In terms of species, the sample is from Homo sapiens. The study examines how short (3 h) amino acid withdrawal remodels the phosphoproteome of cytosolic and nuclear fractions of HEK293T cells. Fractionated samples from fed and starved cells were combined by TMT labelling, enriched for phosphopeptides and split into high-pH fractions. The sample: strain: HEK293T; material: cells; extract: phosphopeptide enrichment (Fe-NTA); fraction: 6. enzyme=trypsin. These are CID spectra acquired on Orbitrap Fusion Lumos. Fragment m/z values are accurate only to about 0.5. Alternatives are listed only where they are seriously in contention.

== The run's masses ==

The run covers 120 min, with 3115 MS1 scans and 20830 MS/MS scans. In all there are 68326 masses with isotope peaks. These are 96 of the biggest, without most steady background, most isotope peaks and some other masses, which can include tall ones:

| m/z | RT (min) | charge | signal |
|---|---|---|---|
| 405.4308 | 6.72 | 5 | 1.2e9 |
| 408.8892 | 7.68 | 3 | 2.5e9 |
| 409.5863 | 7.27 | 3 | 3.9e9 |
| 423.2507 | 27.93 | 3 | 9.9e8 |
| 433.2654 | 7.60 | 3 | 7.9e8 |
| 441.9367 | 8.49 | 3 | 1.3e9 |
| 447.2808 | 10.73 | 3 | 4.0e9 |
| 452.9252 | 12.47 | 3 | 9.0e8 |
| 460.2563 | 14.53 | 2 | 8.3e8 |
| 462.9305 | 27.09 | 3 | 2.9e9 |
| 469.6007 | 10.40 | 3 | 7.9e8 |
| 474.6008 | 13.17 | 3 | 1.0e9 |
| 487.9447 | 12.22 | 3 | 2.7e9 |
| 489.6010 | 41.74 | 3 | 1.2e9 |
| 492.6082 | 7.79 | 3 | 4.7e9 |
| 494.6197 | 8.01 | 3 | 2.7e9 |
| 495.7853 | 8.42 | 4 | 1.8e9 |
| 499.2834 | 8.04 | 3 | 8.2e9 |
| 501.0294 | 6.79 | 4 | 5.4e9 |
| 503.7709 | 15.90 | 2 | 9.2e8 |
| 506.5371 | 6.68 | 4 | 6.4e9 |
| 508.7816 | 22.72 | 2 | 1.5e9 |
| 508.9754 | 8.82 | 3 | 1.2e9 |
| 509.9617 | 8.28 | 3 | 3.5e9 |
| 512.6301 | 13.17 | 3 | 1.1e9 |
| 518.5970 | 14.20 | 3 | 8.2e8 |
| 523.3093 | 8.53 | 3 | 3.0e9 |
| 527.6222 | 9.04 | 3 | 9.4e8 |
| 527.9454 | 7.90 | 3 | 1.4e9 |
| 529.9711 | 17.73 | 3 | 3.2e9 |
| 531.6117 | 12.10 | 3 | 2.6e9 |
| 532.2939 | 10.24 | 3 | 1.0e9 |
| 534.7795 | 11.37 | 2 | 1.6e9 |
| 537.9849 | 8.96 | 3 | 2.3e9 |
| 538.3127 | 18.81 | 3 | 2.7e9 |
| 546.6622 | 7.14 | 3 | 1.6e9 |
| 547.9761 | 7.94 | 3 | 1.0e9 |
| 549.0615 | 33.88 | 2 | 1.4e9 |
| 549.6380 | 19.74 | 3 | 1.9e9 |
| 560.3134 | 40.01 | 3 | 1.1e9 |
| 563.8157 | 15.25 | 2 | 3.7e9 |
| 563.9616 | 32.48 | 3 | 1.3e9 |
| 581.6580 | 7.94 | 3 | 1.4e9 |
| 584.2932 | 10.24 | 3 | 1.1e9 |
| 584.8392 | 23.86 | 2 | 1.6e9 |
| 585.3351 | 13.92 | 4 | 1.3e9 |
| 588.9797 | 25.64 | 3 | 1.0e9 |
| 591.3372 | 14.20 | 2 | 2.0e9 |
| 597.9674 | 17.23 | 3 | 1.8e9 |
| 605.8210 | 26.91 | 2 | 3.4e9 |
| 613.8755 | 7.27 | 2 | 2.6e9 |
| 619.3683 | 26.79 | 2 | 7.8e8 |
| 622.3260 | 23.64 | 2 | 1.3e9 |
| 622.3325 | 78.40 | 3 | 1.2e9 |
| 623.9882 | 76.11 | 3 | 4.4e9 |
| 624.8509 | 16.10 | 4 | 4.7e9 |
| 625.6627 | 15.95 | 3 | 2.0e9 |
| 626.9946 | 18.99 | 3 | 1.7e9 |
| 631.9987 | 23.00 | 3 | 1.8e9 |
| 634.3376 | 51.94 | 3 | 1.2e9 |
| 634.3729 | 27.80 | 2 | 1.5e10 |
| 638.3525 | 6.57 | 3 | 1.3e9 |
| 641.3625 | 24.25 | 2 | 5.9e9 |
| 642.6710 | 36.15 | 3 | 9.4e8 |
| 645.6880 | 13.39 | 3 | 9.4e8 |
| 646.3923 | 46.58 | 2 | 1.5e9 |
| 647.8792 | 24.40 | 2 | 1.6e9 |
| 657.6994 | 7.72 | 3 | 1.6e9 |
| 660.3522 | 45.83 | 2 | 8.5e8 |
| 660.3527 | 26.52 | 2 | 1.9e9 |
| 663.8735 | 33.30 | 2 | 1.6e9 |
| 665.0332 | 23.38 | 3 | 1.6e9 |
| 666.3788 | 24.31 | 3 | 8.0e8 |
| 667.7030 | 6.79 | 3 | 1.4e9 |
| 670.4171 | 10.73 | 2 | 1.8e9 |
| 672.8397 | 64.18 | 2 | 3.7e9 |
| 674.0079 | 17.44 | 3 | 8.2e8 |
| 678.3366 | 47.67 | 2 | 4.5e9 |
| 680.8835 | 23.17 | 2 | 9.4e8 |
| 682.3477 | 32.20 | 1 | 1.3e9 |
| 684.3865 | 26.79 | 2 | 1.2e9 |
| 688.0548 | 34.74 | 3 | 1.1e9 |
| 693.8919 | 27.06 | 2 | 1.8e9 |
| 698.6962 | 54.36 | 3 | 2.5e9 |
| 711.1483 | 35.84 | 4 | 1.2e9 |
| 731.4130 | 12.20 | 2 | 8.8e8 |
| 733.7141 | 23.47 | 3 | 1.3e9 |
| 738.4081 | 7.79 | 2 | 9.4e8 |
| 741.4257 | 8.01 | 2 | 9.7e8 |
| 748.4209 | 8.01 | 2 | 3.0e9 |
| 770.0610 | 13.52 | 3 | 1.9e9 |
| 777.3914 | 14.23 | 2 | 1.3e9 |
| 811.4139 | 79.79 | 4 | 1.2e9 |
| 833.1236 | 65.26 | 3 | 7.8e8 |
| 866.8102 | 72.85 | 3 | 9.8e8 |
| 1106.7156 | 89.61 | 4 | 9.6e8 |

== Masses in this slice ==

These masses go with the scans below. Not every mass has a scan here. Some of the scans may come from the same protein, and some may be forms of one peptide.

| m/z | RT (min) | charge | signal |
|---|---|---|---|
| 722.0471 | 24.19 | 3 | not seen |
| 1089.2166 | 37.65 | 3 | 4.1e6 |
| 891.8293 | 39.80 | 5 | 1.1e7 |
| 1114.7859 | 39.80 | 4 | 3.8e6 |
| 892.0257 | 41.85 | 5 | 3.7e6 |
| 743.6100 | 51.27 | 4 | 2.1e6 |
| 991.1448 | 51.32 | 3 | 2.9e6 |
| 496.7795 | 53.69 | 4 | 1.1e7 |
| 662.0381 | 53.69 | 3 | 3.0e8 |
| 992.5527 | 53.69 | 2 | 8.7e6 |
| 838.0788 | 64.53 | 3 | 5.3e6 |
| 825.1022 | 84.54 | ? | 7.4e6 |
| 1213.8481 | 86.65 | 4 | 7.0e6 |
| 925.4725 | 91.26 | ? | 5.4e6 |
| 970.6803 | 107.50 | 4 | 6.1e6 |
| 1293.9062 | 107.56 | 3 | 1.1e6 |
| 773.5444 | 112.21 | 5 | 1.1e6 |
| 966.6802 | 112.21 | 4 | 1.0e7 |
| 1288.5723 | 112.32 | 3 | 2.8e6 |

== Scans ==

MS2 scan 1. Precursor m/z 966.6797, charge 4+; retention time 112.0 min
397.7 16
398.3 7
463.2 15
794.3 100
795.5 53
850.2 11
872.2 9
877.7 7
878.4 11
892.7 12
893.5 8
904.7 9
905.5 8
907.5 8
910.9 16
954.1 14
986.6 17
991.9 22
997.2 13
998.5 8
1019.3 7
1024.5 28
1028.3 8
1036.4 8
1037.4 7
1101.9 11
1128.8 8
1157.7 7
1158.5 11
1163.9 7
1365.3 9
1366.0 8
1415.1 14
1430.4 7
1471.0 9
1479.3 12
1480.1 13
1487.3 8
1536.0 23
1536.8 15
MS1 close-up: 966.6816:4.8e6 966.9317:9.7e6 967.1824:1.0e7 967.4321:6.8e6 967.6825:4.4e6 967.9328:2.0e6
Labelled peaks: y5^2 (397.7); y2 (463.2); y5 (794.3); b5 (850.2); y6 (907.5); y16^2 (991.9); b6 (997.2); b16^2 (1028.3); y7 (1036.4); b18^2 (1157.7); b23-H3PO4^2 (1366.0); b24-H3PO4^2 (1430.4); b24^2 (1479.3); b25^2 (1536.0)
Ranking:
#1 [+229.1629]-DYNDLFDGDDMS[+79.9663]NAGDFLNDNAVEIPSFSK[+229.1629] (prob. 0.85)
#2 [+229.1629]-DY[+79.9663]NDLFDGDDMSNAGDFLNDNAVEIPSFSK[+229.1629] (prob. 0.05)
Localization is not certain.
Protein: WD repeat and HMG-box DNA-binding protein 1 (WDHD1, O75717)

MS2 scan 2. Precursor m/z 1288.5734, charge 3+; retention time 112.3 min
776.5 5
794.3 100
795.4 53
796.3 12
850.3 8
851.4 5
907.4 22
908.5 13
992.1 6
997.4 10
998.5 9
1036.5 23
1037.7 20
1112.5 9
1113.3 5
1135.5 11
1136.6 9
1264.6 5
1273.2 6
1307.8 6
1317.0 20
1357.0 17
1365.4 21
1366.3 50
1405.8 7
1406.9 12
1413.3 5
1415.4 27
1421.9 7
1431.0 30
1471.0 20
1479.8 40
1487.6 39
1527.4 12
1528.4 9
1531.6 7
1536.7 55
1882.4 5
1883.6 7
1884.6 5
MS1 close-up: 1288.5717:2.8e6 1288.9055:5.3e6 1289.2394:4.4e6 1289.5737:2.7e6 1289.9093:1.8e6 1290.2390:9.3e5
The same neutral mass as scan 1, in a different charge state and at about the same time. The peaks in common include that scan's b5, b6, y5, y6 and y7.
Labelled peaks: y5-H2O (776.5); y5 (794.3); y5+i (795.4); b5 (850.3); b5+i (851.4); y6 (907.4); y6+i (908.5); b6 (997.4); y7 (1036.5); b7 (1112.5); b7+i (1113.3); y8 (1135.5); y8+i (1136.6); b23-H3PO4^2 or b22^2 (1365.4); y12-H2O (1531.6)
Ranking:
#1 [+229.1629]-DYNDLFDGDDMS[+79.9663]NAGDFLNDNAVEIPSFSK[+229.1629] (prob. 0.90)
Protein: WD repeat and HMG-box DNA-binding protein 1 (WDHD1, O75717)

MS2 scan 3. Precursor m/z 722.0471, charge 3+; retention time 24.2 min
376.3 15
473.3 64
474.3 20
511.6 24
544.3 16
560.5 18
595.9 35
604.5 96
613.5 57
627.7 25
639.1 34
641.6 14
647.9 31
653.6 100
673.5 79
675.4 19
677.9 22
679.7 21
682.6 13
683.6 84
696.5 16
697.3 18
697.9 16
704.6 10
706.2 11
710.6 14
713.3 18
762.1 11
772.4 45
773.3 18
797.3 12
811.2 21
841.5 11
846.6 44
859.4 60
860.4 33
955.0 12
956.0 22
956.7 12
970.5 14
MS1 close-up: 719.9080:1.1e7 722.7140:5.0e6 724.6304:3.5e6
Labelled peaks: y1 (376.3); y2 (473.3); y2+i (474.3); y3 (544.3); b7^2 (560.5); b8^2 (595.9); b9-H3PO4^2 (604.5); b10-H3PO4^2 (647.9); b9^2 (653.6); y4 (675.4); y11^2 (679.7); b10^2 (697.3); b12-H3PO4^2 (762.1); y5 (772.4); y5+i (773.3); b13^2 (846.6); y6 (859.4); y6+i (860.4)
Ranking:
#1 [+229.1629]-RRPS[+79.9663]ALEADSPMAPK[+229.1629] (prob. 0.90)
#2 [+229.1629]-RRPSALEADS[+79.9663]PMAPK[+229.1629] (prob. 0.10)
Localization is not certain.
Protein: Kinesin-like protein KIF18B (KIF18B, Q86Y91)

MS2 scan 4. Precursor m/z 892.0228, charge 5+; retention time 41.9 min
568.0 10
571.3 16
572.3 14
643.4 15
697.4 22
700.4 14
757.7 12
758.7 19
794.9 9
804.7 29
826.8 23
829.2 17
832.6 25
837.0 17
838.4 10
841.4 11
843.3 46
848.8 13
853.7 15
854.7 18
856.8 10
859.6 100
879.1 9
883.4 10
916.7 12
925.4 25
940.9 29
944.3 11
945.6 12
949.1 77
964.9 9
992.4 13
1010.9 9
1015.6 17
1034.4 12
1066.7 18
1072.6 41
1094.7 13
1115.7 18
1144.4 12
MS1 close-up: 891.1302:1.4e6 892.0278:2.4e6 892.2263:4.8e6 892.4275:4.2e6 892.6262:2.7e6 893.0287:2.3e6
Labelled peaks: b3 (571.3); y4 (697.4); b4 (700.4); y16^3 (848.8); y18^3 (925.4); b6 (944.3); y19^3 (949.1); b7 (1015.6); y23-H3PO4^3 (1072.6); y8 (1094.7); b8 (1144.4)
Ranking:
#1 [+229.1629]-NQVEEDAEDS[+79.9663]GEADDEEK[+229.1629]PEIHK[+229.1629]PGQN[+0.9840]SFSK[+229.1629] (prob. 0.75)
#2 [+229.1629]-NQVEEDAEDS[+79.9663]GEADDEEK[+229.1629]PEIHK[+229.1629]PGQ[+0.9840]NSFSK[+229.1629] (prob. 0.10)
Protein: WD repeat and HMG-box DNA-binding protein 1 (WDHD1, O75717)

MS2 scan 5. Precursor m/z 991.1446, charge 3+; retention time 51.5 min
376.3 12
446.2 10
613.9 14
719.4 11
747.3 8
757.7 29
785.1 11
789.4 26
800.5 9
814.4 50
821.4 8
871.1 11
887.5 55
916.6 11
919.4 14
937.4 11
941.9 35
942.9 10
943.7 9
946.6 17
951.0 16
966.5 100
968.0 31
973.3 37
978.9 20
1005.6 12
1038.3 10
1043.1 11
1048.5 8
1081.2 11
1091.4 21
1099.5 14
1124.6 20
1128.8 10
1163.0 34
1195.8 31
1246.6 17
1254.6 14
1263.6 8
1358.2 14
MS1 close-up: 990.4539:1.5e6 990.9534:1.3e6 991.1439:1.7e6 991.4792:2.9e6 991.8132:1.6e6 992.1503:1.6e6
Labelled peaks: y4 (446.2); b8^2 (613.9); y7 (747.3); b3 (789.4); b12^2 (814.4); b14^2 (916.6); b15-H3PO4^2 (951.0); y18^2 (966.5); y9 (973.3); y21-H3PO4^2 (1043.1); b16^2 (1048.5); y11-H3PO4 (1099.5); b18-H3PO4^2 (1128.8); y12-H3PO4 (1246.6); b20-H2O^2 (1254.6); b20^2 or b21-H3PO4^2 (1263.6)
Ranking:
#1 [+229.1629]-AMK[+229.1629]PPGGESSNLFGS[+79.9663]PEEATPSSR (prob. 0.99)
Protein: Jupiter microtubule associated homolog 2 (JPT2, Q9H910)

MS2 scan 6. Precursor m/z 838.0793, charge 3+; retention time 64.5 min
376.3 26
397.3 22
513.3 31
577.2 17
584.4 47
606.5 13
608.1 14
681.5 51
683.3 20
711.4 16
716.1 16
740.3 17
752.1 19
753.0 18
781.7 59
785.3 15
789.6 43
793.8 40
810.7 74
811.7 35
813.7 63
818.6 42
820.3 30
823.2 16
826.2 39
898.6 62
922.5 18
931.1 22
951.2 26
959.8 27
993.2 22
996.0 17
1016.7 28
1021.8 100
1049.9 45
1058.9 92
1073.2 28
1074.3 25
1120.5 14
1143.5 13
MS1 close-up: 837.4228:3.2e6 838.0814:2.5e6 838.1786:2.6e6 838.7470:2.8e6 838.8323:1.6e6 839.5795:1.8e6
Labelled peaks: y1 (376.3); y2 (513.3); y3 (584.4); y10^2 (608.1); y4 (683.3); y13^2 (781.7); y7 (898.6); y15^2 (922.5); y9 (1143.5)
Ranking:
#1 [+229.1629]-SPTGPS[+79.9663]N[+0.9840]SFLANMGGTVAHK[+229.1629] (prob. 0.45)
#2 [+229.1629]-S[+79.9663]PTGPSNSFLANMGGTVAHK[+229.1629] via the M+1 peak (prob. 0.20)
#3 [+229.1629]-SPTGPS[+79.9663]NSFLAN[+0.9840]MGGTVAHK[+229.1629] (prob. 0.05)
Protein: Splicing factor 45 (RBM17, Q96I25), if the peptide is right

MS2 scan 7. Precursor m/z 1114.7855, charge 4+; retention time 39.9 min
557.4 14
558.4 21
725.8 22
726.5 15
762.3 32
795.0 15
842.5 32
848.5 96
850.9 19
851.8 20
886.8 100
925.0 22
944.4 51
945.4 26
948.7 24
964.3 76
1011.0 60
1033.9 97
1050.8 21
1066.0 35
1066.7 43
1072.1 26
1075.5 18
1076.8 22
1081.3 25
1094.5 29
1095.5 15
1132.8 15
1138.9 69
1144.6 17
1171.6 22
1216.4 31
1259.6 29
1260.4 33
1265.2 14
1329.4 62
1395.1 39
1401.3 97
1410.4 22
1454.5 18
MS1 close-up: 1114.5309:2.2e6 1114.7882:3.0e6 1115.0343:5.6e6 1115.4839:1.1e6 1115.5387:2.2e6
Labelled peaks: y9^2 (725.8); y16^3 (848.5); y11^2 or b14-H3PO4^2 (850.9); y17^3 (886.8); y18^3 (925.0); b6 (944.4); b6+i (945.4); y19^3 or b15-H2O^2 (948.7); y13^2 (964.3); y8-H2O (1075.5); b8 (1144.6); y25^3 (1171.6); b18-H3PO4^2 (1216.4); b9 (1259.6); b18^2 (1265.2); y17^2 or b20-H3PO4^2 (1329.4); b22-H3PO4^2 (1454.5)
Ranking:
#1 [+229.1629]-NQVEEDAEDS[+79.9663]GEADDEEK[+229.1629]PEIHK[+229.1629]PGQNSFSK[+229.1629] via the M+1 peak (prob. 0.50)
#2 [+229.1629]-NQVEEDAEDS[+79.9663]GEADDEEK[+229.1629]PEIHK[+229.1629]PGQN[+0.9840]SFSK[+229.1629] (prob. 0.25)
#3 [+229.1629]-NQVEEDAEDS[+79.9663]GEADDEEK[+229.1629]PEIHK[+229.1629]PGQ[+0.9840]NSFSK[+229.1629] (prob. 0.10)
The extra dalton could be deamidation or an isotope peak.
Protein: WD repeat and HMG-box DNA-binding protein 1 (WDHD1, O75717)

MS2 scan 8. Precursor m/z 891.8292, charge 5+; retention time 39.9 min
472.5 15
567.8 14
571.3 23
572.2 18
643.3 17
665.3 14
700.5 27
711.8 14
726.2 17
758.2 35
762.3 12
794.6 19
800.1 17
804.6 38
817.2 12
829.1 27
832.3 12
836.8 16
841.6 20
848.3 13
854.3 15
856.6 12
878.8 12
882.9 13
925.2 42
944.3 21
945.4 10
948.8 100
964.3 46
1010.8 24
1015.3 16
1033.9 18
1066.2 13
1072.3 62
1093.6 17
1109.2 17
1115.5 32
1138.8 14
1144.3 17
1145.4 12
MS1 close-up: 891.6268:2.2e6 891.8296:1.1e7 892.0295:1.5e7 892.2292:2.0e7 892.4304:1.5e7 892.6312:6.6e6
Labelled peaks: b3 (571.3); y10^2 (794.6); b5 (829.1); y16^3 (848.3); y18^3 (925.2); b6 (944.3); b6+i (945.4); y19^3 or b15-H2O^2 (948.8); y13^2 (964.3); b7 (1015.3); y22^3 (1066.2); y8 (1093.6); b8 (1144.3); b8+i (1145.4)
Ranking:
#1 [+229.1629]-NQVEEDAEDS[+79.9663]GEADDEEK[+229.1629]PEIHK[+229.1629]PGQNSFSK[+229.1629] (prob. 0.90)
#2 [+229.1629]-NQVEEDAEDSGEADDEEK[+229.1629]PEIHK[+229.1629]PGQNSFS[+79.9663]K[+229.1629] (prob. 0.05)
Localization is not certain.
Protein: WD repeat and HMG-box DNA-binding protein 1 (WDHD1, O75717)

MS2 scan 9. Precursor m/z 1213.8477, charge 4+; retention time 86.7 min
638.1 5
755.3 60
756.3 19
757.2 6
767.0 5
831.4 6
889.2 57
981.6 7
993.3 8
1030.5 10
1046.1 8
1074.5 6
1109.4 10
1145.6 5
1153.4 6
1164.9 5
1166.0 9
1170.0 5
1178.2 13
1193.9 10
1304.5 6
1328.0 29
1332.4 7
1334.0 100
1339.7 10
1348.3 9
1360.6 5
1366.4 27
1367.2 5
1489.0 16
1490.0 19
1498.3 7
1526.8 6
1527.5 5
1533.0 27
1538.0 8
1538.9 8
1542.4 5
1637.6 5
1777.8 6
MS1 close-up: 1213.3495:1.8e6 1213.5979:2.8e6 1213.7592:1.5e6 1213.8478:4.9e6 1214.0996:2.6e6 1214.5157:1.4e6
Labelled peaks: b8^2 (638.1); y7 (755.3); y7+i (756.3); b10^2 (767.0); b11^2 (831.4); b12^2 (889.2); y18^2 (1030.5); b15^2 (1046.1); b17-H3PO4^2 (1109.4); b7 (1145.6); b18-H3PO4^2 (1166.0); b31^3 (1328.0); b32^3 (1366.4); y27-H3PO4^2 (1489.0); b10 (1533.0); y27^2 (1538.0); b24-H2O^2 (1542.4)
Ranking:
#1 [+229.1629]-TGSSLLK[+229.1629]EEEEDGQEGS[+79.9663]IHNLPLVTSQRPFYDGPMPTPR via the M+2 peak (prob. 0.30)
#2 [+229.1629]-TGSSLLK[+229.1629]EEEEDGQEGSIHNLPLVTSQRPFYDGPMPT[+79.9663]PR via the M+2 peak (prob. 0.20)
#3 [+229.1629]-TGSSLLK[+229.1629]EEEEDGQEGSIHNLPLVTS[+79.9663]QRPFYDGPMPTPR via the M+2 peak (prob. 0.20)
#4 [+229.1629]-TGSSLLK[+229.1629]EEEEDGQEGSIHNLPLVT[+79.9663]SQRPFYDGPMPTPR via the M+2 peak (prob. 0.10)
Localization is not certain.
Protein: WD repeat and HMG-box DNA-binding protein 1 (WDHD1, O75717), if the peptide is right

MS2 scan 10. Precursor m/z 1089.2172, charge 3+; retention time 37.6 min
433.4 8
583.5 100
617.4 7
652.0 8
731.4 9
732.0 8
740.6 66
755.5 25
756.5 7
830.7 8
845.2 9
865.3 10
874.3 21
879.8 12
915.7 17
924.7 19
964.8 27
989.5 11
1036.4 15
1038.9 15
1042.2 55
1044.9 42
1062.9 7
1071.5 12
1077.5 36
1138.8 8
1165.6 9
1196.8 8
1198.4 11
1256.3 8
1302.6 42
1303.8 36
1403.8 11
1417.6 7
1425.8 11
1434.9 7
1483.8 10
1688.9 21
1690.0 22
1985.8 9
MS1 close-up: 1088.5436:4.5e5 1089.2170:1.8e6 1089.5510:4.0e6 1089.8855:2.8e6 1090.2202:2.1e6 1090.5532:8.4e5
Labelled peaks: y2 (433.4); b7^2 (583.5); y4 (617.4); y10^2 (652.0); b11-H3PO4^2 (740.6); b3 (755.5); b3+i (756.5); y14^2 (845.2); y6 (874.3); y7 (989.5); y18-H2O^2 (1042.2); b18^2 (1138.8); b7 (1165.6); b19^2 (1196.8); y22^2 (1256.3); y10 (1302.6); y10+i (1303.8); y11 (1403.8); b23^2 (1417.6); y23-H2O^2 (1425.8); y14 (1688.9); y14+i (1690.0)
Ranking:
#1 [+229.1629]-APK[+229.1629]PPTDGSTS[+79.9663]PTSTPSEDQEALGK[+229.1629] (prob. 0.70)
#2 [+229.1629]-APK[+229.1629]PPTDGS[+79.9663]TSPTSTPSEDQEALGK[+229.1629] (prob. 0.10)
#3 [+229.1629]-APK[+229.1629]PPTDGST[+79.9663]SPTSTPSEDQEALGK[+229.1629] (prob. 0.05)
Localization is not certain.
Protein: Lysine-specific demethylase 2B (KDM2B, Q8NHM5)

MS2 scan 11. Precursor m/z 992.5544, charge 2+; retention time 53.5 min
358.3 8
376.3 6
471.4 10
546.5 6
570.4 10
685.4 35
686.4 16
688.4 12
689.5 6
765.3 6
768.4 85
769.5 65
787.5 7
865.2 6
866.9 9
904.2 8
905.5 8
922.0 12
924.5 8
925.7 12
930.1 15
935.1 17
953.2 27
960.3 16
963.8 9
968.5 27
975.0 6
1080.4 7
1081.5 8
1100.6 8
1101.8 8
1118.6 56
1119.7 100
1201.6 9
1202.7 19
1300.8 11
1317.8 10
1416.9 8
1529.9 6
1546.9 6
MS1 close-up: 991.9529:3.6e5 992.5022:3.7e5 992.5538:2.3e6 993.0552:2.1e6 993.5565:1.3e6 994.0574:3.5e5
Labelled peaks: b1 (358.3); y1 (376.3); b2 or y2-H2O (471.4); y3 (546.5); b3 (570.4); b4 (685.4); b4+i (686.4); y5 (688.4); y5+i (689.5); y13-H3PO4^2 (765.3); b5-H3PO4 (768.4); y6 (787.5); y7 (924.5); y9-NH3 (1101.8); y9 (1118.6); y10-H3PO4 (1201.6)
Ranking:
#1 [+229.1629]-QIVDT[+79.9663]PPHVAAGLK[+229.1629] (prob. 0.99)
Protein: Splicing factor 45 (RBM17, Q96I25)

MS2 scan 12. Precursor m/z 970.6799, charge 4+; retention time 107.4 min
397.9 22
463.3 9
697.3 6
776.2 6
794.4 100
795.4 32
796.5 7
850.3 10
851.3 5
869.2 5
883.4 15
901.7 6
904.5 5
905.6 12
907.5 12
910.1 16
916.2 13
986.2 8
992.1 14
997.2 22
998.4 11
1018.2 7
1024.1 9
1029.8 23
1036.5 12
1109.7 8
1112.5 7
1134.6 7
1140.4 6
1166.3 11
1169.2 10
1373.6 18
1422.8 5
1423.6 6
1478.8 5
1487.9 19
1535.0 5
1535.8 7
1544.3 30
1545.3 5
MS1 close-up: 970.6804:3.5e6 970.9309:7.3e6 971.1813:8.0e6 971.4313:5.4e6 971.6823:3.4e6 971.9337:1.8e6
Compared with scan 2, this peptide measures about 15.99 Da heavier. Shared peaks include scan 2's b5, b6, b7, y5, y6 and y7.
Labelled peaks: y5^2 (397.9); y2 (463.3); y4 (697.3); y5-H2O (776.2); y5 (794.4); y5+i (795.4); b5 (850.3); b5+i (851.3); y14^2 (905.6); y6 (907.5); b6 (997.2); b6+i (998.4); y7 (1036.5); b17^2 (1109.7); b7 (1112.5); b18^2 (1166.3); b8 (1169.2); b23^2 (1422.8)
Ranking:
#1 [+229.1629]-DYNDLFDGDDM[+15.9949]S[+79.9663]NAGDFLNDNAVEIPSFSK[+229.1629] (prob. 0.90)
Protein: WD repeat and HMG-box DNA-binding protein 1 (WDHD1, O75717)

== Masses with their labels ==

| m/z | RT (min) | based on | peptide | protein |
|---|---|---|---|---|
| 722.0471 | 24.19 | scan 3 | [+229.1629]-RRPS[+79.9663]ALEADSPMAPK[+229.1629] (site uncertain) | KIF18B |
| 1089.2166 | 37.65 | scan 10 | [+229.1629]-APK[+229.1629]PPTDGSTS[+79.9663]PTSTPSEDQEALGK[+229.1629] (site uncertain) | KDM2B |
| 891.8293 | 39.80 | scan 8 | [+229.1629]-NQVEEDAEDS[+79.9663]GEADDEEK[+229.1629]PEIHK[+229.1629]PGQNSFSK[+229.1629] (site uncertain) | WDHD1 |
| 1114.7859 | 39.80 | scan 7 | [+229.1629]-NQVEEDAEDS[+79.9663]GEADDEEK[+229.1629]PEIHK[+229.1629]PGQNSFSK[+229.1629] via the M+1 peak (uncertain) | WDHD1 |
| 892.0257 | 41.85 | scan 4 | [+229.1629]-NQVEEDAEDS[+79.9663]GEADDEEK[+229.1629]PEIHK[+229.1629]PGQN[+0.9840]SFSK[+229.1629] (uncertain) | WDHD1 |
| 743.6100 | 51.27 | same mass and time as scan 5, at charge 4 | [+229.1629]-AMK[+229.1629]PPGGESSNLFGS[+79.9663]PEEATPSSR | JPT2 |
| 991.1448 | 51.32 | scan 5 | [+229.1629]-AMK[+229.1629]PPGGESSNLFGS[+79.9663]PEEATPSSR | JPT2 |
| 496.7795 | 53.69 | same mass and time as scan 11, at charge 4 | [+229.1629]-QIVDT[+79.9663]PPHVAAGLK[+229.1629] | RBM17 |
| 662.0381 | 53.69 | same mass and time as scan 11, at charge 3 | [+229.1629]-QIVDT[+79.9663]PPHVAAGLK[+229.1629] | RBM17 |
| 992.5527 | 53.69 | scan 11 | [+229.1629]-QIVDT[+79.9663]PPHVAAGLK[+229.1629] | RBM17 |
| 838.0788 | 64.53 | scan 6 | [+229.1629]-SPTGPS[+79.9663]N[+0.9840]SFLANMGGTVAHK[+229.1629] (only a guess) | RBM17, if the peptide is right |
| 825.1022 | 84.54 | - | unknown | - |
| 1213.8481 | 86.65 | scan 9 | [+229.1629]-TGSSLLK[+229.1629]EEEEDGQEGS[+79.9663]IHNLPLVTSQRPFYDGPMPTPR via the M+2 peak (only a guess) | WDHD1, if the peptide is right |
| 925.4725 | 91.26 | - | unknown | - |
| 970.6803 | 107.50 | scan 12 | [+229.1629]-DYNDLFDGDDM[+15.9949]S[+79.9663]NAGDFLNDNAVEIPSFSK[+229.1629] | WDHD1 |
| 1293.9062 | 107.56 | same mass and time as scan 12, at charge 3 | [+229.1629]-DYNDLFDGDDM[+15.9949]S[+79.9663]NAGDFLNDNAVEIPSFSK[+229.1629] | WDHD1 |
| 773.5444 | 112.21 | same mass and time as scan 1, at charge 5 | [+229.1629]-DYNDLFDGDDMS[+79.9663]NAGDFLNDNAVEIPSFSK[+229.1629] (site uncertain) | WDHD1 |
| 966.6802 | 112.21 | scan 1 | [+229.1629]-DYNDLFDGDDMS[+79.9663]NAGDFLNDNAVEIPSFSK[+229.1629] (site uncertain) | WDHD1 |
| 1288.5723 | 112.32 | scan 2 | [+229.1629]-DYNDLFDGDDMS[+79.9663]NAGDFLNDNAVEIPSFSK[+229.1629] | WDHD1 |

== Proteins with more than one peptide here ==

- Scans 1, 2, 4, 7, 8 and 12: 2 peptides of WD repeat and HMG-box DNA-binding protein 1 (WDHD1, O75717). These scans cover residues 322-351 and 859-889 of its 1129 residues. Scan 9 may belong here too.